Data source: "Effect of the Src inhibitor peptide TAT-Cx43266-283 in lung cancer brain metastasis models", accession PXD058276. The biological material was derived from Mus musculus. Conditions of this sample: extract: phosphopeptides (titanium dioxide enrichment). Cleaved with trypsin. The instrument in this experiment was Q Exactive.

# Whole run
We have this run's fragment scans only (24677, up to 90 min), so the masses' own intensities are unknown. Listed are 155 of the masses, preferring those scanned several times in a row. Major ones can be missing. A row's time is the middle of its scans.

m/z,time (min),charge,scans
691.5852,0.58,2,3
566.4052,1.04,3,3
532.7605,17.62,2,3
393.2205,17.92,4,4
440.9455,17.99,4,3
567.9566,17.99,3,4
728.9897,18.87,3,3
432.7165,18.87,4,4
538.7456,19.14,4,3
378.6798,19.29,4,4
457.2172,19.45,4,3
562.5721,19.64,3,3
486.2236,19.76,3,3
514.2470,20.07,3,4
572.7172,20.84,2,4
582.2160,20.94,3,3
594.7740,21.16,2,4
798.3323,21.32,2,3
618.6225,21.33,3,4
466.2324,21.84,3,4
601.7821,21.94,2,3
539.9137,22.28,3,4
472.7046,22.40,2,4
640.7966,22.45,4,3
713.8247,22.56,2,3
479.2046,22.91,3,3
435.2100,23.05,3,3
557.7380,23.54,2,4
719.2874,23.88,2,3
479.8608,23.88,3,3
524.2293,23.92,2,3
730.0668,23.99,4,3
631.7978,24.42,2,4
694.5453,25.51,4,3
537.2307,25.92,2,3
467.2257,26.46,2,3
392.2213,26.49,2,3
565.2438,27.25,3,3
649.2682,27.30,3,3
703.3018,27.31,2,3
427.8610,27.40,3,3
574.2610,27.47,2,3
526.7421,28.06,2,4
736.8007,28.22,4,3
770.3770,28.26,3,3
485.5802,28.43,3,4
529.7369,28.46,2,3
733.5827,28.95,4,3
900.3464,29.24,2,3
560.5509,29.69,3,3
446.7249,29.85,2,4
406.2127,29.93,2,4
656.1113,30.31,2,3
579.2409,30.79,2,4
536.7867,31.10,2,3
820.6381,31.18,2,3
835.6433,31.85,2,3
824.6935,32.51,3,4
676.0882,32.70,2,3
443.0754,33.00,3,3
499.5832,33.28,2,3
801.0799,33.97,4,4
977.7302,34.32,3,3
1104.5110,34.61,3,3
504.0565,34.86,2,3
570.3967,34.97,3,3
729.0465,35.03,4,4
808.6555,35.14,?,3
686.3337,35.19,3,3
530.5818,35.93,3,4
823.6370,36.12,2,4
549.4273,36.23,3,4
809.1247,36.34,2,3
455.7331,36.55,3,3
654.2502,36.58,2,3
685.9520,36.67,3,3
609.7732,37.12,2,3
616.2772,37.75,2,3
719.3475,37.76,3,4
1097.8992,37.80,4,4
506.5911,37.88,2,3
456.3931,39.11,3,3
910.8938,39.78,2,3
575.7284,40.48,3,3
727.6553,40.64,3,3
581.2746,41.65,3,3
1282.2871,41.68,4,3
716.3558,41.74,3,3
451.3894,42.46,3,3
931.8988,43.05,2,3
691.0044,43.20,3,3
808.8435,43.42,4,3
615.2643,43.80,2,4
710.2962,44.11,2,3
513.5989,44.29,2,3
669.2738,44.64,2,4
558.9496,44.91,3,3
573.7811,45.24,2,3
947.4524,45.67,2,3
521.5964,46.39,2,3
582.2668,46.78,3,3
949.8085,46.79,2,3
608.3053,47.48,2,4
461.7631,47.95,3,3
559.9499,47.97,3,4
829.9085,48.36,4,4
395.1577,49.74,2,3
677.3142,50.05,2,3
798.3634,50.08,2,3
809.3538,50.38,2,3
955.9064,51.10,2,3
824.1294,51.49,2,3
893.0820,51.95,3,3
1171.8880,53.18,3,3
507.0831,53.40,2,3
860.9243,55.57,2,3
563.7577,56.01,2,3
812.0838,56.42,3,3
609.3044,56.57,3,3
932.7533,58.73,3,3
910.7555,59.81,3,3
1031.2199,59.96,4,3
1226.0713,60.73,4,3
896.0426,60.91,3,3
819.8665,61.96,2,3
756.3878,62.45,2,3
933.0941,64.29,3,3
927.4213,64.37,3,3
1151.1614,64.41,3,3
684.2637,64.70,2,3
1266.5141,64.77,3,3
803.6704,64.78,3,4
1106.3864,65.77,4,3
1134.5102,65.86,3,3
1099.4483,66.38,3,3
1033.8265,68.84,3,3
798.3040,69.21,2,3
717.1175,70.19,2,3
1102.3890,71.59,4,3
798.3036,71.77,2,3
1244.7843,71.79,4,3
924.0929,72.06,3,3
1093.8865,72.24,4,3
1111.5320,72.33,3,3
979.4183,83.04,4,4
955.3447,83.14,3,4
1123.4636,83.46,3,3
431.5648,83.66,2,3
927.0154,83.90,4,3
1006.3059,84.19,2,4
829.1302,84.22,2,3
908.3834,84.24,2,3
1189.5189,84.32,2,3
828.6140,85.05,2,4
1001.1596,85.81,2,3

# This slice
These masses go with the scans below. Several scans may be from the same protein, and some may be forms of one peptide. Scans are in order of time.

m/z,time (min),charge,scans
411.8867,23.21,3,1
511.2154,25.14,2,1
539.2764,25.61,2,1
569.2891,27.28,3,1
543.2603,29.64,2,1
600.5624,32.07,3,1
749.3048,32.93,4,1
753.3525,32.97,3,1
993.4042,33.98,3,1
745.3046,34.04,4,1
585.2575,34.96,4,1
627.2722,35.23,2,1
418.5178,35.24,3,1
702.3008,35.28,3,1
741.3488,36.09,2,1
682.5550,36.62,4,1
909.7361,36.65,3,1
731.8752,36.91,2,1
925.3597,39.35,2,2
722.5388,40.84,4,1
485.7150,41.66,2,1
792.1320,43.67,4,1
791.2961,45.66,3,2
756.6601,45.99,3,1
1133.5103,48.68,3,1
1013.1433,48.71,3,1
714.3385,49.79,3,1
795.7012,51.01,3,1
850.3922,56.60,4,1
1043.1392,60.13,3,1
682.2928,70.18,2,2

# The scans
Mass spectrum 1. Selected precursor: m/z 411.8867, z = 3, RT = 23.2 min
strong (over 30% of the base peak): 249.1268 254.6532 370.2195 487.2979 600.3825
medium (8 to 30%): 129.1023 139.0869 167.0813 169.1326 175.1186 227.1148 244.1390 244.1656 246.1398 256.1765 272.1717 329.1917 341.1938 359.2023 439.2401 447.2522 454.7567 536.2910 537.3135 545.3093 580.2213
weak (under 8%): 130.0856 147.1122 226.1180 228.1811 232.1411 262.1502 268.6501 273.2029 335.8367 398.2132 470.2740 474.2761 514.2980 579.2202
Peak identities: {"487.2979": "y4", "600.3825": "y5", "370.2195": "b3", "129.1023": "y1-H2O", "439.2401": "b4-H3PO4", "536.2910": "b5-H3PO4", "244.1656": "y2", "256.1765": "b2", "341.1938": "internal SRP", "470.2740": "y4-NH3", "130.0856": "y1-NH3", "268.6501": "b5-H3PO4^2+", "228.1811": "a2", "147.1122": "y1"}
Assignment: RVNS[+79.9663]PLSRPK
Confidence in the match: near certain, 99%

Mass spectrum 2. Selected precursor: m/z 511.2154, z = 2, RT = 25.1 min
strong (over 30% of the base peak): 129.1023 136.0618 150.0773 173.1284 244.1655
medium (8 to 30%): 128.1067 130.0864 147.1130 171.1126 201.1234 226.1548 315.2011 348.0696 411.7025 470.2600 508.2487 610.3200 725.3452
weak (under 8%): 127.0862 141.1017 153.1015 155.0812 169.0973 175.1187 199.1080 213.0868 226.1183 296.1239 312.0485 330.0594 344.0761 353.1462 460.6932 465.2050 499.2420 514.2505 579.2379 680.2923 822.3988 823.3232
Peak identities: {"244.1655": "y2", "129.1023": "y1-H2O", "725.3452": "y7-H3PO4", "171.1126": "a2", "411.7025": "y8-H3PO4^2+", "470.2600": "y4", "147.1130": "y1", "610.3200": "y6-H3PO4", "226.1548": "y2-H2O", "130.0864": "y1-NH3", "199.1080": "b2", "460.6932": "y8^2+", "823.3232": "y7", "296.1239": "b3-H2O", "822.3988": "y8-H3PO4", "680.2923": "b7-H3PO4"}
Assignment: TPDAS[+79.9663]PEPK
Confidence in the match: near certain, 99%

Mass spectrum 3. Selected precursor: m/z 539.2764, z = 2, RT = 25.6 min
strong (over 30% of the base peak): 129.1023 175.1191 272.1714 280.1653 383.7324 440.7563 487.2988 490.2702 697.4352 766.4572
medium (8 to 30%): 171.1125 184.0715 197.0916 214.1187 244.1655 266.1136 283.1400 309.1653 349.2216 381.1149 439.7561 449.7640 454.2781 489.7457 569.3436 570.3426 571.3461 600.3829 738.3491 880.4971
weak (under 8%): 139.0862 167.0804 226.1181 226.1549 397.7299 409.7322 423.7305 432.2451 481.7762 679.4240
Relative to scan 1, this peptide measures about 156.10 Da lighter. Recurring here: scan 1's y2, y4 and y5. Moved by the same mass: scan 1's b3 to 214.1187 (b2 here).
Peak identities: {"440.7563": "y8-H3PO4^2+", "697.4352": "y6", "487.2988": "y4", "383.7324": "y7-H3PO4^2+", "129.1023": "y1-H2O", "766.4572": "y7-H3PO4", "600.3829": "y5", "214.1187": "b2", "283.1400": "b3-H3PO4", "349.2216": "y6^2+", "197.0916": "b2-NH3", "489.7457": "y8^2+", "244.1655": "y2", "454.2781": "internal PLSR", "880.4971": "y8-H3PO4", "381.1149": "b3", "226.1549": "y2-H2O", "679.4240": "y6-H2O"}
Assignment: VNS[+79.9663]PLSRPK
Confidence in the match: near certain, 99%

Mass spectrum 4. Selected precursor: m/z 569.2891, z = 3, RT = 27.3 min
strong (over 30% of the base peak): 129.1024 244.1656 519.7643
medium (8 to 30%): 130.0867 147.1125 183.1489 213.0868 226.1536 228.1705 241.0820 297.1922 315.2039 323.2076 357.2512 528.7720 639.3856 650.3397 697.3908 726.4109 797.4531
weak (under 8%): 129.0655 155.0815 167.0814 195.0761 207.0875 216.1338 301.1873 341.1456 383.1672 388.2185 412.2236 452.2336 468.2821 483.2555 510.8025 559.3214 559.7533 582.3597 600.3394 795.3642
Peak identities: {"129.1024": "y1-H2O", "244.1656": "y2", "519.7643": "y11-NH3^2+", "147.1125": "y1", "226.1536": "y2-H2O", "130.0867": "y1-NH3", "726.4109": "y8", "228.1705": "b2", "639.3856": "y7", "797.4531": "y9", "315.2039": "y3", "297.1922": "b3-H3PO4", "582.3597": "y6"}
Assignment: KVS[+79.9663]KQEEASGGPLAPK
Confidence in the match: near certain, 99%

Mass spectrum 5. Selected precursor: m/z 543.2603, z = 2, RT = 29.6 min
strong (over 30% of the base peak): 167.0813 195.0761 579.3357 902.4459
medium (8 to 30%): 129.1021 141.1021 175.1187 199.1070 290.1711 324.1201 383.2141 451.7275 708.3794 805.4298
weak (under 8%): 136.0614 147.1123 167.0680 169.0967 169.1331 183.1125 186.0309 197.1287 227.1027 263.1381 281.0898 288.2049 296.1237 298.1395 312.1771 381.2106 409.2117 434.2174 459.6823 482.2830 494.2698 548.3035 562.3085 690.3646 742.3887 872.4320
Peak identities: {"579.3357": "y5", "175.1187": "y1", "708.3794": "y6", "290.1711": "y5^2+", "805.4298": "y7", "383.2141": "y3", "199.1070": "internal PE-CO", "690.3646": "y6-H2O", "482.2830": "y4", "227.1027": "internal PE", "183.1125": "b2-H3PO4", "494.2698": "precursor-H3PO4^2+", "169.1331": "internal PV-CO", "312.1771": "y2", "562.3085": "y5-NH3", "409.2117": "b4-H3PO4", "197.1287": "internal PV", "281.0898": "b2"}
Assignment: LS[+79.9663]PEPVAHR
Confidence in the match: near certain, 99%

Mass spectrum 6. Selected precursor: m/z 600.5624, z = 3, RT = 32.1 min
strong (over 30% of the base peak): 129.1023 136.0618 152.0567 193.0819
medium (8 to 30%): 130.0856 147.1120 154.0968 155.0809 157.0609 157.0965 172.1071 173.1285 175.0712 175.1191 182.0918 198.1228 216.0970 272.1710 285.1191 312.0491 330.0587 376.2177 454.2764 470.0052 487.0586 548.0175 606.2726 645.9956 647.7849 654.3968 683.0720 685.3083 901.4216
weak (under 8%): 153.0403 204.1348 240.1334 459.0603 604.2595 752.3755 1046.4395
Peak identities: no ion series assigned
Assignment: unassigned

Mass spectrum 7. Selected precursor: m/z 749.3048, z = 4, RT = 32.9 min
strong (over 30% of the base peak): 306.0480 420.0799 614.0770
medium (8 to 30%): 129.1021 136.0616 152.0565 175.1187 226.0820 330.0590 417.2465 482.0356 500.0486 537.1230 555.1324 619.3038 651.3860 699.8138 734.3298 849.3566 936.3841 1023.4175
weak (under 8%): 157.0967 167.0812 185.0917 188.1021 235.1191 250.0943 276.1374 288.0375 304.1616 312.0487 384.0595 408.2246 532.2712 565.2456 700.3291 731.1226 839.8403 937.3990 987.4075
Peak identities: {"734.3298": "y6", "1023.4175": "y9", "619.3038": "y5", "849.3566": "y7", "936.3841": "y8", "175.1187": "y1", "417.2465": "y3", "276.1374": "b2", "532.2712": "y4", "304.1616": "y2", "937.3990": "b18-H3PO4^2+"}
Assignment: M[+15.9949]KSSSSVTTSEAHPST[+79.9663]PC[+57.0215]SSDDSDLER
Confidence in the match: long shot, 30%
Runners-up: M[+15.9949]KSSSSVTTSEAHPS[+79.9663]TPC[+57.0215]SSDDSDLER, long shot, 20%; M[+15.9949]KSSSS[+79.9663]VTTSEAHPSTPC[+57.0215]SSDDSDLER, long shot, 5%; M[+15.9949]KS[+79.9663]SSSVTTSEAHPSTPC[+57.0215]SSDDSDLER, long shot, 5%
These differ only in where the modification sits.

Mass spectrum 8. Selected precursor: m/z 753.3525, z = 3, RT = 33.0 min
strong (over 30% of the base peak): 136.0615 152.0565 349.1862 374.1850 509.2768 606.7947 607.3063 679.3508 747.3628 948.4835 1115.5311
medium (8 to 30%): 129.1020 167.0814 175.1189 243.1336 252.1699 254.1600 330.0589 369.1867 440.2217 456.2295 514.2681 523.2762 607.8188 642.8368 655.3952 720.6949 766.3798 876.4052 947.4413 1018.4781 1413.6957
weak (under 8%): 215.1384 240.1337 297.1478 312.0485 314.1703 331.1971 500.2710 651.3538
Peak identities: {"747.3628": "y7", "1115.5311": "y11", "948.4835": "b10-H3PO4", "679.3508": "b7", "374.1850": "y7^2+", "606.7947": "y12^2+", "369.1867": "b3", "766.3798": "b8", "175.1189": "y1", "947.4413": "y9", "876.4052": "y8", "456.2295": "y4", "254.1600": "b2", "1018.4781": "y10", "440.2217": "b4", "523.2762": "b11-H3PO4^2+", "1413.6957": "b15-H3PO4", "720.6949": "precursor-H3PO4^3+", "642.8368": "b14-H3PO4^2+", "240.1337": "internal APA", "651.3538": "a7", "297.1478": "y5^2+"}
Assignment: RPDAPAASLS[+79.9663]PPAAEPGHSGHR
Confidence in the match: near certain, 98%

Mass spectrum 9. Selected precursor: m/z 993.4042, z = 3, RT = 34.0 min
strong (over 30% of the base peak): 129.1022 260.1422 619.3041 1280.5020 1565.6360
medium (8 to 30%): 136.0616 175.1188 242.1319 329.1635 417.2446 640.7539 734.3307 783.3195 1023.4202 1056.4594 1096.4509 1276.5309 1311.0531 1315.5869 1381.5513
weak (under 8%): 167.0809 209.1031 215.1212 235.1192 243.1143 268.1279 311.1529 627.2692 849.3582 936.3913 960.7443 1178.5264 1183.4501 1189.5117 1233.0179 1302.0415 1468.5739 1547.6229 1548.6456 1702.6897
Peak identities: {"1565.6360": "y14", "1280.5020": "y11", "260.1422": "b2", "619.3041": "y5", "417.2446": "y3", "734.3307": "y6", "1311.0531": "y25-H3PO4^2+", "329.1635": "b3-H3PO4", "175.1188": "y1", "783.3195": "y14^2+", "1023.4202": "y9", "640.7539": "y11^2+", "1315.5869": "b13-H3PO4", "1381.5513": "y12", "1096.4509": "y20^2+", "242.1319": "b2-H2O", "1468.5739": "y13", "243.1143": "b2-NH3", "1178.5264": "b12-H3PO4", "235.1192": "internal HP", "1547.6229": "y14-H2O", "1189.5117": "y22^2+", "1702.6897": "y15", "1183.4501": "y10", "960.7443": "precursor-H3PO4^3+", "849.3582": "y7", "936.3913": "y8", "1233.0179": "y23^2+", "209.1031": "internal AH"}
Assignment: MKS[+79.9663]SSSVTTSEAHPSTPC[+57.0215]SSDDSDLER
Confidence in the match: toss-up, 55%
Runners-up: MKSS[+79.9663]SSVTTSEAHPSTPC[+57.0215]SSDDSDLER, long shot, 25%; MKSSS[+79.9663]SVTTSEAHPSTPC[+57.0215]SSDDSDLER, long shot, 10%; MKSSSS[+79.9663]VTTSEAHPSTPC[+57.0215]SSDDSDLER, long shot, 5%
These differ only in where the modification sits.

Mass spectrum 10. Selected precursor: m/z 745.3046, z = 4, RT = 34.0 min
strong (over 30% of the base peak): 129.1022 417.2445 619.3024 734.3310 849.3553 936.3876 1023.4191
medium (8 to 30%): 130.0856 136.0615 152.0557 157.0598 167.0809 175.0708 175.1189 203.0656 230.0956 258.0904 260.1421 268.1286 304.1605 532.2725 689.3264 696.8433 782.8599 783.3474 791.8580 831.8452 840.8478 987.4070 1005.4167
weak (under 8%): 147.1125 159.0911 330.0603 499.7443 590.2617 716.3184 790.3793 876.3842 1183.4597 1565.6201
Peak identities: {"619.3024": "y5", "734.3310": "y6", "849.3553": "y7", "1023.4191": "y9", "417.2445": "y3", "936.3876": "y8", "175.1189": "y1", "260.1421": "b2", "532.2725": "y4", "203.0656": "internal SD", "840.8478": "b16-H2O^2+", "157.0598": "internal SS-H2O", "689.3264": "b7-H3PO4", "258.0904": "internal PC[+57.0215]", "230.0956": "internal PC[+57.0215]-CO", "175.0708": "internal SS", "304.1605": "y2", "1005.4167": "y9-H2O", "590.2617": "b6-H3PO4", "716.3184": "y6-H2O", "1565.6201": "y14", "1183.4597": "y10", "790.3793": "b8-H3PO4"}
Assignment: MKS[+79.9663]SSSVTTSEAHPSTPC[+57.0215]SSDDSDLER
Confidence in the match: long shot, 20%
Runners-up: MKSSS[+79.9663]SVTTSEAHPSTPC[+57.0215]SSDDSDLER, long shot, 20%; MKSS[+79.9663]SSVTTSEAHPSTPC[+57.0215]SSDDSDLER, long shot, 20%; MKSSSS[+79.9663]VTTSEAHPSTPC[+57.0215]SSDDSDLER, long shot, 20%
These differ only in where the modification sits.

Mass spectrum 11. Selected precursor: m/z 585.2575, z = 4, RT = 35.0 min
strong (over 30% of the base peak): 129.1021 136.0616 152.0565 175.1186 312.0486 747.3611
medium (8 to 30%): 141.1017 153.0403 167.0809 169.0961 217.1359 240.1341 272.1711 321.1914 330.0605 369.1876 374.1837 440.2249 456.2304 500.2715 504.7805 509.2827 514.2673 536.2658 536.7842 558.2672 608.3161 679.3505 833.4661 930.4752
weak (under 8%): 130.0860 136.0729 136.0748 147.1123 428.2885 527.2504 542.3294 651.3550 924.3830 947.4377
Against scan 8, the neutral mass is about 79.97 Da heavier. Shared peaks include scan 8's b3, b4, b7, y1, y4, y7, y7^2+ and y9.
Peak identities: {"747.3611": "y7", "175.1186": "y1", "608.3161": "b6", "369.1876": "b3", "456.2304": "y4", "679.3505": "b7", "374.1837": "y7^2+", "440.2249": "b4", "240.1341": "internal APA", "558.2672": "y11^2+", "651.3550": "a7", "947.4377": "y9"}
Assignment: RPDAPAAS[+79.9663]LS[+79.9663]PPAAEPGHSGHR
Confidence in the match: very likely, 90%

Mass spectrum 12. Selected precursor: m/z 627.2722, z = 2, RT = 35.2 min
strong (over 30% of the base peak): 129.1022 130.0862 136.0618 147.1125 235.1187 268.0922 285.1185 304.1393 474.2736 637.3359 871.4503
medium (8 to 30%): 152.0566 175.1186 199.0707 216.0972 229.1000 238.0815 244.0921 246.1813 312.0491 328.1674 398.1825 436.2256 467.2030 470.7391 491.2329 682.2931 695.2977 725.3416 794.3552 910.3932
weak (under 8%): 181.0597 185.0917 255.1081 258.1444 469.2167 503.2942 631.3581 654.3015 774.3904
Peak identities: {"129.1022": "y1-H2O", "147.1125": "y1", "474.2736": "y4", "130.0862": "y1-NH3", "637.3359": "y5", "871.4503": "y7", "285.1185": "b3-H3PO4", "235.1187": "internal PH", "246.1813": "y2", "470.7391": "y8-H3PO4^2+", "216.0972": "b2", "229.1000": "internal PM", "682.2931": "b6-H3PO4", "910.3932": "b8-H3PO4", "328.1674": "internal PMV", "491.2329": "internal YPMV", "725.3416": "internal PHYPMV", "436.2256": "y7^2+", "199.0707": "b2-NH3", "398.1825": "internal PHY", "774.3904": "y6"}
Assignment: SQS[+79.9663]PHYPMVK
Confidence in the match: near certain, 99%

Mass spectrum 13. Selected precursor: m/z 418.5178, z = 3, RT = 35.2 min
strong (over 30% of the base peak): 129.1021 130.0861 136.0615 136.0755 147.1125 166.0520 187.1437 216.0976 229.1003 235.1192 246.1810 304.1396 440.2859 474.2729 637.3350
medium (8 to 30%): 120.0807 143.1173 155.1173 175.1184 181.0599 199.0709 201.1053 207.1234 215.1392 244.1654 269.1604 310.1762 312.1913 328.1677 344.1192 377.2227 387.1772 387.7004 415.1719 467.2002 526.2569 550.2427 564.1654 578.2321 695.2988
Same neutral mass as scan 12, at another charge and at about the same time. Shared peaks include scan 12's b2, y1, y2, y4 and y5.
Peak identities: {"147.1125": "y1", "129.1021": "y1-H2O", "136.0755": "imm(Y)", "130.0861": "y1-NH3", "474.2729": "y4", "216.0976": "b2", "229.1003": "internal PM", "246.1810": "y2", "235.1192": "internal PH", "637.3350": "y5", "201.1053": "internal PM-CO", "207.1234": "internal PH-CO", "387.7004": "y6^2+", "328.1677": "internal PMV", "377.2227": "y3", "199.0709": "b2-NH3"}
Assignment: SQS[+79.9663]PHYPMVK
Confidence in the match: near certain, 98%

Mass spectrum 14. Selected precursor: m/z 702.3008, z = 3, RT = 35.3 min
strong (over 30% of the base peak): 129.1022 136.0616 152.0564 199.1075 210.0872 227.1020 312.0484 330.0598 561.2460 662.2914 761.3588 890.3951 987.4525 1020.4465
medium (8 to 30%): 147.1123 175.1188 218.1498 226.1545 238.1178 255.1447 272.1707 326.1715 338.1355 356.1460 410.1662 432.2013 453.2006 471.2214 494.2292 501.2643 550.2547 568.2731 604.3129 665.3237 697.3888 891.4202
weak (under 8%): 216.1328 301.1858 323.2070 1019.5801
Peak identities: {"662.2914": "y5", "227.1020": "internal PE", "761.3588": "y6", "987.4525": "y8", "199.1075": "b2-NH3", "890.3951": "y7", "561.2460": "y4", "471.2214": "b5-H3PO4", "891.4202": "b9-H3PO4", "432.2013": "y3", "272.1707": "y2", "175.1188": "y1", "568.2731": "b6-H3PO4", "665.3237": "b7-H3PO4", "356.1460": "internal PEE", "494.2292": "y8^2+", "326.1715": "internal PEV", "255.1447": "y2-NH3", "338.1355": "internal PEE-H2O", "216.1328": "b2"}
Assignment: KSEGS[+79.9663]PPPEEPEVTEC[+57.0215]PR
Confidence in the match: very likely, 95%

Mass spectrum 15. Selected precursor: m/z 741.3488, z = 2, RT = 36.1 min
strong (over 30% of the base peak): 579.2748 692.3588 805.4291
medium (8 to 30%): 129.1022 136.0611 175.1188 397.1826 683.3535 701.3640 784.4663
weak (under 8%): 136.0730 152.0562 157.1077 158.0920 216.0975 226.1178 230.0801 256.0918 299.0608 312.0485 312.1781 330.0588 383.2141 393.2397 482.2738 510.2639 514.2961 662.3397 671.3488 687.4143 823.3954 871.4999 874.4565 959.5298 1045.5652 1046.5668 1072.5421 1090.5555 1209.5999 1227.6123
Compared with scan 5, this peptide measures about 396.18 Da heavier. Recurring here: that scan's y1, y2, y3 and y7.
Peak identities: {"692.3588": "precursor-H3PO4^2+", "805.4291": "y7", "175.1188": "y1", "397.1826": "b3", "1209.5999": "b11-H3PO4", "482.2738": "a4", "383.2141": "y3", "874.4565": "y8-H3PO4", "1072.5421": "b10-H3PO4", "312.1781": "y2", "510.2639": "b4", "158.0920": "y1-NH3", "157.1077": "y1-H2O"}
Assignment: [-17.0265]-QERLS[+79.9663]PEPVAHR
Confidence in the match: near certain, 99%

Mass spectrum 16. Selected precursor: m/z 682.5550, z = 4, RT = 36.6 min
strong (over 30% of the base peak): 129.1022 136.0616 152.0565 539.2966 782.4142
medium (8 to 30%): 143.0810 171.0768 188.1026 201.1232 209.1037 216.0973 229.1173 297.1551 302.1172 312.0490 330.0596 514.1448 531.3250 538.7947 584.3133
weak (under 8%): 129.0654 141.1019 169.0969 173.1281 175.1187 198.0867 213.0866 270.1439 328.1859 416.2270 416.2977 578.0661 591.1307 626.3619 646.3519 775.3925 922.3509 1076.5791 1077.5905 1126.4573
Peak identities: {"129.1022": "y1-H2O", "216.0973": "b2", "188.1026": "a2", "531.3250": "y4", "297.1551": "b3-H2O", "198.0867": "b2-H2O", "775.3925": "y6", "416.2977": "y3", "646.3519": "y5"}
Assignment: NTVDLVNTHHLHS[+79.9663]SSDDEDDRLK
Confidence in the match: long shot, 20%
Runners-up: NTVDLVNTHHLHSSS[+79.9663]DDEDDRLK, long shot, 15%; NTVDLVNTHHLHSS[+79.9663]SDDEDDRLK, long shot, 15%
These differ only in where the modification sits.

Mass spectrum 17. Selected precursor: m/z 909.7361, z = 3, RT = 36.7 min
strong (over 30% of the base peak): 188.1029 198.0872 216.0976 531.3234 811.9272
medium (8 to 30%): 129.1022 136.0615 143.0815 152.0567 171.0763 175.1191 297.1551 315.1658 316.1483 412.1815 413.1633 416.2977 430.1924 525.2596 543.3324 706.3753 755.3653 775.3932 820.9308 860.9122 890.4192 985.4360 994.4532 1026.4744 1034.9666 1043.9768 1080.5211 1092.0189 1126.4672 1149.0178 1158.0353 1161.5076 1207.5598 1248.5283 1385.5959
Peak identities: {"216.0976": "b2", "188.1029": "a2", "531.3234": "y4", "198.0872": "b2-H2O", "297.1551": "b3-H2O", "416.2977": "y3", "129.1022": "y1-H2O", "890.4192": "y7", "430.1924": "b4", "1158.0353": "y20-H3PO4^2+", "775.3932": "y6", "1043.9768": "y18-H3PO4^2+", "994.4532": "y17-H3PO4^2+", "413.1633": "b4-NH3", "412.1815": "b4-H2O", "1248.5283": "y11-H3PO4", "1385.5959": "y12-H3PO4", "1161.5076": "y10-H3PO4", "1207.5598": "y21-H3PO4^2+", "315.1658": "b3", "316.1483": "internal TVD"}
Assignment: NTVDLVNTHHLHSSS[+79.9663]DDEDDRLK
Confidence in the match: toss-up, 50%
Runners-up: NTVDLVNTHHLHSS[+79.9663]SDDEDDRLK, long shot, 35%; NTVDLVNTHHLHS[+79.9663]SSDDEDDRLK, long shot, 10%
These differ only in where the modification sits.

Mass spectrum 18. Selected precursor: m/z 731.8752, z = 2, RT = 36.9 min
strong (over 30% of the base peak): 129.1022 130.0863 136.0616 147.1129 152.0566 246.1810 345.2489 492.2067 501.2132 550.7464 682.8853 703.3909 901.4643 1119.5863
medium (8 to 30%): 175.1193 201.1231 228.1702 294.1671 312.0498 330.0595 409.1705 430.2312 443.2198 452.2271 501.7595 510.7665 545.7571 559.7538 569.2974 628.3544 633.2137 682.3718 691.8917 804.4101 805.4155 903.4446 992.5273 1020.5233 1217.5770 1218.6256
Peak identities: {"129.1022": "y1-H2O", "147.1129": "y1", "682.8853": "precursor-H3PO4^2+", "246.1810": "y2", "550.7464": "b10-H2O^2+", "501.2132": "b9-H2O^2+", "130.0863": "y1-NH3", "345.2489": "y3", "1119.5863": "b11-H3PO4", "294.1671": "b2", "1020.5233": "b10-H3PO4", "1217.5770": "b11", "633.2137": "b5", "409.1705": "b7^2+", "510.7665": "b10-H3PO4^2+", "228.1702": "y2-H2O", "559.7538": "b10^2+", "201.1231": "internal TV"}
Assignment: HRS[+79.9663]GDALTTVVVK
Confidence in the match: near certain, 99%

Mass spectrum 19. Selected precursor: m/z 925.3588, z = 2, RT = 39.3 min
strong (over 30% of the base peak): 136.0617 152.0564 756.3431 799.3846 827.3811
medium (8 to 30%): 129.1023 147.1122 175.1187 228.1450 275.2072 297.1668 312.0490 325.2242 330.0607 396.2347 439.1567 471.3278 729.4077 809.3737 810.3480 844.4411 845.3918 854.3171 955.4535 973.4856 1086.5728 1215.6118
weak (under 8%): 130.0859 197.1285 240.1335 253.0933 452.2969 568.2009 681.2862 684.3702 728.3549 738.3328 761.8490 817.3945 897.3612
Peak identities: {"129.1023": "y1-H2O", "471.3278": "y4", "973.4856": "y8", "1086.5728": "y9", "1215.6118": "y10", "275.2072": "y2", "147.1122": "y1", "844.4411": "y7", "729.4077": "y6", "130.0859": "y1-NH3"}
Assignment: GGS[+79.9663]S[+79.9663]GEELEDEEPVKK
Confidence in the match: near certain, 99%

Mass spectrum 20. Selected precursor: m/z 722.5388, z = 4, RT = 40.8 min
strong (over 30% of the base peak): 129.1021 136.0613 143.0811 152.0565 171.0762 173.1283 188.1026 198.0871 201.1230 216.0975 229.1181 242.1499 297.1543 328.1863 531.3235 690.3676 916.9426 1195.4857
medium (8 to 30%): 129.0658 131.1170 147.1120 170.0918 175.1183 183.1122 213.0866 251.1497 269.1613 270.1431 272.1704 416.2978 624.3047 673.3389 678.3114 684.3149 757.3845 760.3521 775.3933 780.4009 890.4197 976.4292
Peak identities: {"188.1026": "a2", "216.0975": "b2", "129.1021": "y1-H2O", "531.3235": "y4", "198.0871": "b2-H2O", "328.1863": "internal VDL", "297.1543": "b3-H2O", "757.3845": "y6-H2O", "416.2978": "y3", "775.3933": "y6", "147.1120": "y1", "890.4197": "y7"}
Assignment: NTVDLVNTHHLHS[+79.9663]S[+79.9663]S[+79.9663]DDEDDRLK
Confidence in the match: long shot, 35%
Runners-up: NTVDLVNT[+79.9663]HHLHS[+79.9663]S[+79.9663]SDDEDDRLK, long shot, 20%; NTVDLVNT[+79.9663]HHLHS[+79.9663]SS[+79.9663]DDEDDRLK, long shot, 15%; NTVDLVNT[+79.9663]HHLHSS[+79.9663]S[+79.9663]DDEDDRLK, long shot, 10%
These differ only in where the modification sits.

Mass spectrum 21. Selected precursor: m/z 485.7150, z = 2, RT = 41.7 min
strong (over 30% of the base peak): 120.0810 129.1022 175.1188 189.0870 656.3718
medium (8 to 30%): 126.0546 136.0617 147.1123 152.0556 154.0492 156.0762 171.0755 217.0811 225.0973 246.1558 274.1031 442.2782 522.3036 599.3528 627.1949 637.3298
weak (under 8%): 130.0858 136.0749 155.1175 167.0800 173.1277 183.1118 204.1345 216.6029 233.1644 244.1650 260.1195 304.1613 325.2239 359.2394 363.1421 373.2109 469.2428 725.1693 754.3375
Peak identities: {"656.3718": "y6-H3PO4", "175.1188": "y1", "189.0870": "a2", "217.0811": "b2", "274.1031": "b3", "599.3528": "y5-H3PO4", "304.1613": "y2"}
Assignment: SEGLS[+79.9663]LER
Confidence in the match: near certain, 98%

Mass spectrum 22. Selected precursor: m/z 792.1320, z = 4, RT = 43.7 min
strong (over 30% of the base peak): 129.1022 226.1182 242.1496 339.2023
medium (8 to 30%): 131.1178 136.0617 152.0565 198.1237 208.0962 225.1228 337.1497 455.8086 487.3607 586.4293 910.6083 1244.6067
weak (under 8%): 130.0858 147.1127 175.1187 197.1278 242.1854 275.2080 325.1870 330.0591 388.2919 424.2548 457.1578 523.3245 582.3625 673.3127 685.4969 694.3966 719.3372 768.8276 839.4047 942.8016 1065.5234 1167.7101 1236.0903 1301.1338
Peak identities: {"226.1182": "internal QP", "339.2023": "b3", "242.1496": "b2", "129.1022": "y1-H2O", "910.6083": "y8", "225.1228": "b2-NH3", "1244.6067": "y22-H3PO4^2+", "198.1237": "internal QP-CO", "586.4293": "y5", "455.8086": "y8^2+", "487.3607": "y4", "147.1127": "y1", "242.1854": "internal LK", "685.4969": "y6", "275.2080": "y2", "130.0858": "y1-NH3", "388.2919": "y3", "325.1870": "internal PQV", "1167.7101": "y10", "457.1578": "internal PDED", "424.2548": "internal PQVV", "1301.1338": "y23-H3PO4^2+", "523.3245": "internal PQVVV", "1065.5234": "y18^2+"}
Assignment: IQPQLPDEDGNHS[+79.9663]DKEDEQPQVVVLKK
Confidence in the match: near certain, 99%

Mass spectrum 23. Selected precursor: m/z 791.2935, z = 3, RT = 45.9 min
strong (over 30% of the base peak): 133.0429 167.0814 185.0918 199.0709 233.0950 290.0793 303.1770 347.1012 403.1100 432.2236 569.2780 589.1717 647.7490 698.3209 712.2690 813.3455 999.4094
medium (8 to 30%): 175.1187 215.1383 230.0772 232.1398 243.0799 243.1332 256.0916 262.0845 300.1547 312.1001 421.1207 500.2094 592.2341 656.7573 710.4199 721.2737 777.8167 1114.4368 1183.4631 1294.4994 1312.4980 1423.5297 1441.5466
Peak identities: {"347.1012": "internal C[+57.0215]EG", "133.0429": "imm(C(cam))", "403.1100": "b3-H2O", "303.1770": "y3", "569.2780": "y5", "290.0793": "internal C[+57.0215]E", "999.4094": "y9", "432.2236": "y4", "698.3209": "y6", "233.0950": "a2", "589.1717": "b5-H2O", "813.3455": "y7", "232.1398": "y2", "1312.4980": "y12-H3PO4", "592.2341": "y11-H3PO4^2+", "243.1332": "internal LE", "721.2737": "y13-H3PO4^2+", "777.8167": "y14-H3PO4^2+", "500.2094": "y9^2+", "1183.4631": "y11-H3PO4", "175.1187": "y1", "215.1383": "internal LE-CO", "1441.5466": "y13-H3PO4", "656.7573": "y12-H3PO4^2+", "243.0799": "b2-H2O", "1114.4368": "y10", "421.1207": "b3", "300.1547": "internal EGL", "262.0845": "internal C[+57.0215]E-CO"}
Assignment: EMC[+57.0215]EGLLEES[+79.9663]DGEDEHEAGR
Confidence in the match: near certain, 99%

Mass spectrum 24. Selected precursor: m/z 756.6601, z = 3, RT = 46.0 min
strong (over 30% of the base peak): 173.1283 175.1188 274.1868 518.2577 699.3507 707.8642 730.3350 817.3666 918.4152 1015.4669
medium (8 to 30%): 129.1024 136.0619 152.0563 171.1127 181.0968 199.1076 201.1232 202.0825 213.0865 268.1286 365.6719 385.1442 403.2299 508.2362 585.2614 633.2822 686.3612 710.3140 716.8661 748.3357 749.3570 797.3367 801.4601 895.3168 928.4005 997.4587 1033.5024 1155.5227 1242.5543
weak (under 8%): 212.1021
Peak identities: {"1015.4669": "y9", "730.3350": "y6", "173.1283": "a2", "817.3666": "y7", "918.4152": "y8", "274.1868": "y2", "175.1188": "y1", "518.2577": "y4", "201.1232": "b2", "213.0865": "internal PD", "181.0968": "internal TP-H2O", "403.2299": "y3", "508.2362": "y9^2+", "199.1076": "internal TP", "171.1127": "internal TP-CO", "997.4587": "b10-H3PO4", "895.3168": "b8", "365.6719": "y6^2+", "585.2614": "b6-H3PO4", "1242.5543": "y12-H2O", "1155.5227": "b12-H3PO4", "633.2822": "y5", "797.3367": "b8-H3PO4", "202.0825": "internal SN", "212.1021": "internal NP"}
Assignment: SLSNS[+79.9663]NPDISGTPTSPDDEVR
Confidence in the match: toss-up, 55%
Runners-up: SLS[+79.9663]NSNPDISGTPTSPDDEVR, long shot, 35%
These differ only in where the modification sits.

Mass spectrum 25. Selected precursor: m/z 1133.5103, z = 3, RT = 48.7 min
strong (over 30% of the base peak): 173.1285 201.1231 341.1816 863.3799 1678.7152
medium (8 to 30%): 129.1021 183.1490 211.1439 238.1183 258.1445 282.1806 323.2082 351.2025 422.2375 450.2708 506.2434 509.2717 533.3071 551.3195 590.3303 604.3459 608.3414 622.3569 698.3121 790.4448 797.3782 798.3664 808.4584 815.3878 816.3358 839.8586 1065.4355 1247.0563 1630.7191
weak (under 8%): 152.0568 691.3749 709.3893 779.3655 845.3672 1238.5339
Peak identities: {"863.3799": "y7", "1678.7152": "y15", "173.1285": "a2", "201.1231": "b2", "341.1816": "b4-H3PO4", "1247.0563": "y24^2+", "622.3569": "b7-H3PO4", "551.3195": "b6-H3PO4", "183.1490": "internal PI-CO", "839.8586": "y15^2+", "808.4584": "b9-H3PO4", "506.2434": "y4", "1065.4355": "y9", "282.1806": "internal PIA", "211.1439": "internal PI", "129.1021": "y1-H2O", "258.1445": "b3", "845.3672": "y7-H2O", "709.3893": "b8-H3PO4", "1238.5339": "y24-NH3^2+"}
Assignment: TVGT[+79.9663]PIASVPGSTNTGTVPGSEKDSDPMETEEK
Confidence in the match: likely, 65%
Runners-up: TVGTPIAS[+79.9663]VPGSTNTGTVPGSEKDSDPMETEEK, long shot, 15%
These differ only in where the modification sits.

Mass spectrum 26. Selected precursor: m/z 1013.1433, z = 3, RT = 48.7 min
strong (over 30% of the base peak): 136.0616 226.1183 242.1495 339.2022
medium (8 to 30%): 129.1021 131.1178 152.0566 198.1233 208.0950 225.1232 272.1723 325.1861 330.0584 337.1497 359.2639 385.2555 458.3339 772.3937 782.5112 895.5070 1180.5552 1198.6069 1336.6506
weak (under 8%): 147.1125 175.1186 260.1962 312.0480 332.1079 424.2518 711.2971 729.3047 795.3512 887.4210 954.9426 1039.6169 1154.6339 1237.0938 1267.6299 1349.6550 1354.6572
Compared with scan 22, the neutral mass is about 128.09 Da lighter. The peaks in common include that scan's b2, b3 and y1. Shifted by that mass: that scan's y3 to 260.1962 (y2 here), y4 to 359.2639 (y3 here), y5 to 458.3339 (y4 here), y8 to 782.5112 (y7 here), y10 to 1039.6169 (y9 here).
Peak identities: {"339.2022": "b3", "242.1495": "b2", "1180.5552": "y21-H3PO4^2+", "782.5112": "y7", "225.1232": "b2-NH3", "129.1021": "y1-H2O", "359.2639": "y3", "458.3339": "y4", "325.1861": "internal PQV", "1349.6550": "y24-H3PO4^2+", "260.1962": "y2", "1237.0938": "y22-H3PO4^2+", "147.1125": "y1", "424.2518": "internal PQVV", "1039.6169": "y9", "1154.6339": "y10"}
Assignment: IQPQLPDEDGNHS[+79.9663]DKEDEQPQVVVLK
Confidence in the match: very likely, 90%

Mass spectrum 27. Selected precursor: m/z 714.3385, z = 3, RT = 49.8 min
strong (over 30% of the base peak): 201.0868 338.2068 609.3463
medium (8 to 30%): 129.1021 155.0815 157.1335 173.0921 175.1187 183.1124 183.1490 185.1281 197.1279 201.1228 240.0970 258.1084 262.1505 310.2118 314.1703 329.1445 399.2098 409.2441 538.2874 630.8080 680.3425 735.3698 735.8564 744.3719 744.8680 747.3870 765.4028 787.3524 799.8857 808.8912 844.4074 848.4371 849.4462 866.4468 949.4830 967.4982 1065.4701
Peak identities: {"338.2068": "b3", "609.3463": "y5", "201.0868": "internal AE", "409.2441": "b4", "262.1505": "y2", "399.2098": "y3", "310.2118": "a3", "175.1187": "y1", "967.4982": "y9-H3PO4", "630.8080": "b12-H2O^2+", "185.1281": "internal LA", "197.1279": "a2", "240.0970": "internal EQ-H2O", "866.4468": "y8-H3PO4", "258.1084": "internal EQ", "329.1445": "internal AEQ", "314.1703": "internal LAE", "157.1335": "internal LA-CO", "173.0921": "internal AE-CO", "538.2874": "b5", "1065.4701": "y9"}
Assignment: [-17.0265]-QLLAEQVSSHTTSS[+79.9663]PLHSR
Confidence in the match: very likely, 85%
Runners-up: [-17.0265]-QLLAEQVSSHTTS[+79.9663]SPLHSR, long shot, 10%
These differ only in where the modification sits.

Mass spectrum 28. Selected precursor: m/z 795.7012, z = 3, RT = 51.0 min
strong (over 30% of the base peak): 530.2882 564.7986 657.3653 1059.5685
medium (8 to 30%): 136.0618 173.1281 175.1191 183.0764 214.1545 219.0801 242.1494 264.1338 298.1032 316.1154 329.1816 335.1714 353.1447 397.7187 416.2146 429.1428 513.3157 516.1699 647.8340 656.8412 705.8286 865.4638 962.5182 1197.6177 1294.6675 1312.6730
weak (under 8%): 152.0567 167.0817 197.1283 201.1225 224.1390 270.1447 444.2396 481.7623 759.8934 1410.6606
Peak identities: {"564.7986": "y11-H3PO4^2+", "530.2882": "y10^2+", "1059.5685": "y10", "657.3653": "y6", "298.1032": "b3-H2O", "316.1154": "b3", "242.1494": "internal IQ", "705.8286": "y13^2+", "1312.6730": "y13-H3PO4", "656.8412": "y13-H3PO4^2+", "175.1191": "y1", "513.3157": "y4", "329.1816": "internal SIQ", "962.5182": "y9", "865.4638": "y8", "429.1428": "b4-H2O", "183.0764": "b2-H2O", "516.1699": "b5-H2O", "173.1281": "internal SI-CO", "219.0801": "internal MS", "416.2146": "internal SSIQ", "214.1545": "internal IQ-CO", "397.7187": "y7^2+", "1410.6606": "y13", "481.7623": "y9^2+", "201.1225": "internal SI"}
Assignment: EADMSSIQIPSS[+79.9663]PPAHGSPQLR
Confidence in the match: likely, 80%
Runners-up: EADMSSIQIPS[+79.9663]SPPAHGSPQLR, long shot, 5%
These differ only in where the modification sits.

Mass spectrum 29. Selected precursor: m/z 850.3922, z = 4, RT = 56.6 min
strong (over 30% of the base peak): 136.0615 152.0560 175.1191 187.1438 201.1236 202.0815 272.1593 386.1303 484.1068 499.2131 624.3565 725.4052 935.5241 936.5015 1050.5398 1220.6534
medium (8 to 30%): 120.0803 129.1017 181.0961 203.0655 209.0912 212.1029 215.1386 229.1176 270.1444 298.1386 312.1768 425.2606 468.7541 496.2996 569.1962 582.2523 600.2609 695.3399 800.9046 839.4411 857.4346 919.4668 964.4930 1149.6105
Peak identities: {"936.5015": "y9", "187.1438": "internal IT-CO", "624.3565": "y6", "1050.5398": "y10", "386.1303": "b4-H3PO4", "725.4052": "y7", "175.1191": "y1", "499.2131": "b5-H3PO4", "202.0815": "b2", "201.1236": "internal IS", "484.1068": "b4", "1220.6534": "y12", "496.2996": "y4", "1149.6105": "y11", "212.1029": "internal NP", "600.2609": "b6-H3PO4", "229.1176": "internal DI", "215.1386": "internal IT", "203.0655": "internal SD", "468.7541": "y9^2+", "839.4411": "y8", "857.4346": "y16^2+", "800.9046": "y15^2+", "425.2606": "y3", "312.1768": "y2", "964.4930": "y18^2+", "919.4668": "y9-NH3"}
Assignment: SNS[+79.9663]DITISDIDTEDVLDQHAVNPNTGAALHR
Confidence in the match: very likely, 85%
Runners-up: S[+79.9663]NSDITISDIDTEDVLDQHAVNPNTGAALHR, long shot, 5%; SNSDITIS[+79.9663]DIDTEDVLDQHAVNPNTGAALHR, long shot, 5%
These differ only in where the modification sits.

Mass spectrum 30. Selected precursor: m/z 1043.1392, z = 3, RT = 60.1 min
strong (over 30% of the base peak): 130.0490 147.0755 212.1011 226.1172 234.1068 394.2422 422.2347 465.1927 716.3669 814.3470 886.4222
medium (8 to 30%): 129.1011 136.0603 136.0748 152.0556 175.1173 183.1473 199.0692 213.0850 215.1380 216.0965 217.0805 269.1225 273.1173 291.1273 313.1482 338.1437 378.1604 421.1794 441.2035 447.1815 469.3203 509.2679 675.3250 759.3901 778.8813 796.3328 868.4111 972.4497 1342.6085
Peak identities: {"147.0755": "y1", "886.4222": "y10", "130.0490": "y1-NH3", "234.1068": "y2", "422.2347": "internal PGGPI", "716.3669": "b7-H3PO4", "814.3470": "b7", "465.1927": "y5", "212.1011": "internal PN", "226.1172": "internal PQ", "216.0965": "y2-H2O", "868.4111": "y10-H2O", "291.1273": "y3", "269.1225": "internal PNG", "1342.6085": "y15", "273.1173": "y3-H2O", "217.0805": "y2-NH3", "796.3328": "b7-H2O", "447.1815": "y5-H2O", "675.3250": "y7", "378.1604": "y4", "441.2035": "internal PQSQ", "778.8813": "b15-H3PO4^2+", "313.1482": "internal PQS", "509.2679": "internal PGGPIS"}
Assignment: S[+79.9663]PEHLGLPQSQSALEMPNGSTPGGPISSGSQ
Confidence in the match: very likely, 90%

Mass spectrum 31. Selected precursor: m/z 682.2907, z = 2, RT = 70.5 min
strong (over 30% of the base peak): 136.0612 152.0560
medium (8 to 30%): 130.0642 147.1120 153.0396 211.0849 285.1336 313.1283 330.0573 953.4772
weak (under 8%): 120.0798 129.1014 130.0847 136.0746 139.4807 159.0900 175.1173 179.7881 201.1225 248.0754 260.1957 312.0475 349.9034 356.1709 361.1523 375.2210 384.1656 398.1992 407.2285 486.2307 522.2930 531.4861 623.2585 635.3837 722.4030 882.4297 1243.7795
Peak identities: {"953.4772": "y8", "313.1283": "b3-H3PO4", "147.1120": "y1", "260.1957": "y2", "722.4030": "y6", "129.1014": "y1-H2O", "882.4297": "y7", "159.0900": "imm(W)", "120.0798": "imm(F)", "361.1523": "internal C[+57.0215]SI", "384.1656": "b4-H3PO4", "522.2930": "y4", "375.2210": "y3", "635.3837": "y5", "130.0847": "y1-NH3"}
Assignment: GS[+79.9663]WAC[+57.0215]SIFDLK
Confidence in the match: near certain, 99%

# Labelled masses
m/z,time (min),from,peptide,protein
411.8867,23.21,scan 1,RVNS[+79.9663]PLSRPK,Cdyl2
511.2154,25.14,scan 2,TPDAS[+79.9663]PEPK,Psmd1
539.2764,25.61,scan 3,VNS[+79.9663]PLSRPK,Cdyl2
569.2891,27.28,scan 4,KVS[+79.9663]KQEEASGGPLAPK,Vasp
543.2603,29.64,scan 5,LS[+79.9663]PEPVAHR,Snip1
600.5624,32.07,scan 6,unassigned,-
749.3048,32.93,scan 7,M[+15.9949]KSSSSVTTSEAHPST[+79.9663]PC[+57.0215]SSDDSDLER (only a guess),"Vasp, if the peptide is right"
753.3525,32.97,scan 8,RPDAPAASLS[+79.9663]PPAAEPGHSGHR,Snip1
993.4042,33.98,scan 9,MKS[+79.9663]SSSVTTSEAHPSTPC[+57.0215]SSDDSDLER (site uncertain),Vasp
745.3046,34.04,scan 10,MKS[+79.9663]SSSVTTSEAHPSTPC[+57.0215]SSDDSDLER (only a guess),"Vasp, if the peptide is right"
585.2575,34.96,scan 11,RPDAPAAS[+79.9663]LS[+79.9663]PPAAEPGHSGHR,Snip1
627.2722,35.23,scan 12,SQS[+79.9663]PHYPMVK,Snip1
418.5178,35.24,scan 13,SQS[+79.9663]PHYPMVK,Snip1
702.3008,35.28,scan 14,KSEGS[+79.9663]PPPEEPEVTEC[+57.0215]PR,Sipa1l2
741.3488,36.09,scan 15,[-17.0265]-QERLS[+79.9663]PEPVAHR,Snip1
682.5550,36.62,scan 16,NTVDLVNTHHLHS[+79.9663]SSDDEDDRLK (only a guess),"Ppp6r1, if the peptide is right"
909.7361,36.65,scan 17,NTVDLVNTHHLHSSS[+79.9663]DDEDDRLK (site uncertain),Ppp6r1
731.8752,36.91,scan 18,HRS[+79.9663]GDALTTVVVK,Snip1
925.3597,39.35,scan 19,GGS[+79.9663]S[+79.9663]GEELEDEEPVKK,Hdgfl2
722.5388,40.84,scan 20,NTVDLVNTHHLHS[+79.9663]S[+79.9663]S[+79.9663]DDEDDRLK (only a guess),"Ppp6r1, if the peptide is right"
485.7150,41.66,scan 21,SEGLS[+79.9663]LER,Hdgfl2
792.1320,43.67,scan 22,IQPQLPDEDGNHS[+79.9663]DKEDEQPQVVVLKK,Uncharacterized protein KIAA1143 homolog (Q8K039)
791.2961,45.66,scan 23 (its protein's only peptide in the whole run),EMC[+57.0215]EGLLEES[+79.9663]DGEDEHEAGR,Nop53 (rests on one peptide)
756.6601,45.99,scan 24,SLSNS[+79.9663]NPDISGTPTSPDDEVR (site uncertain),Dock7
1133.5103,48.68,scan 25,TVGT[+79.9663]PIASVPGSTNTGTVPGSEKDSDPMETEEK (site uncertain),Psmd1
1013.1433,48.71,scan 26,IQPQLPDEDGNHS[+79.9663]DKEDEQPQVVVLK,Uncharacterized protein KIAA1143 homolog (Q8K039)
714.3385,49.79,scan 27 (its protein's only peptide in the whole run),[-17.0265]-QLLAEQVSSHTTSS[+79.9663]PLHSR (site uncertain),Stx16 (rests on one peptide)
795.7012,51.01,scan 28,EADMSSIQIPSS[+79.9663]PPAHGSPQLR (site uncertain),Ppp6r1
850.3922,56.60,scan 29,SNS[+79.9663]DITISDIDTEDVLDQHAVNPNTGAALHR (site uncertain),Sipa1l2
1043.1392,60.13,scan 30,S[+79.9663]PEHLGLPQSQSALEMPNGSTPGGPISSGSQ,Ppp6r1
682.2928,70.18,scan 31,GS[+79.9663]WAC[+57.0215]SIFDLK,Dock7

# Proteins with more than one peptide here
- Scans 1 and 3: 2 peptides of Chromodomain Y-like protein 2 (Cdyl2, Q9D5D8). These scans cover residues 108-117 of its 503 residues.
- Scans 2 and 25: 2 peptides of 26S proteasome non-ATPase regulatory subunit 1 (Psmd1, Q3TXS7). These scans cover residues 270-302 and 311-319 of its 953 residues.
- Scans 4 and 9: 2 peptides of Vasodilator-stimulated phosphoprotein (Vasp, P70460). These scans cover residues 233-248 and 315-341 of its 375 residues. Scans 7 and 10 may belong here too.
- Scans 5, 8, 11, 12, 13, 15 and 18: 5 peptides of Smad nuclear-interacting protein 1 (Snip1, Q8BIZ6). These scans cover residues 16-62 and 89-98 of its 383 residues.
- Scans 14 and 29: 2 peptides of Signal-induced proliferation-associated 1-like protein 2 (Sipa1l2, Q80TE4). These scans cover residues 161-191 and 1402-1419 of its 1722 residues.
- Scans 17, 28 and 30: 3 peptides of Serine/threonine-protein phosphatase 6 regulatory subunit 1 (Ppp6r1, Q7TSI3). These scans cover residues 517-539, 728-749 and 826-856 of its 856 residues. Scans 16 and 20 may belong here too.
- Scans 19 and 21: 2 peptides of Hepatoma-derived growth factor-related protein 2 (Hdgfl2, Q3UMU9). These scans cover residues 364-379 and 450-457 of its 669 residues.
- Scans 22 and 26: 2 peptides of Uncharacterized protein KIAA1143 homolog (Q8K039). These scans cover residues 38-64 of its 155 residues.
- Scans 24 and 31: 2 peptides of Dedicator of cytokinesis protein 7 (Dock7, Q8R1A4). These scans cover residues 189-199 and 896-916 of its 2130 residues.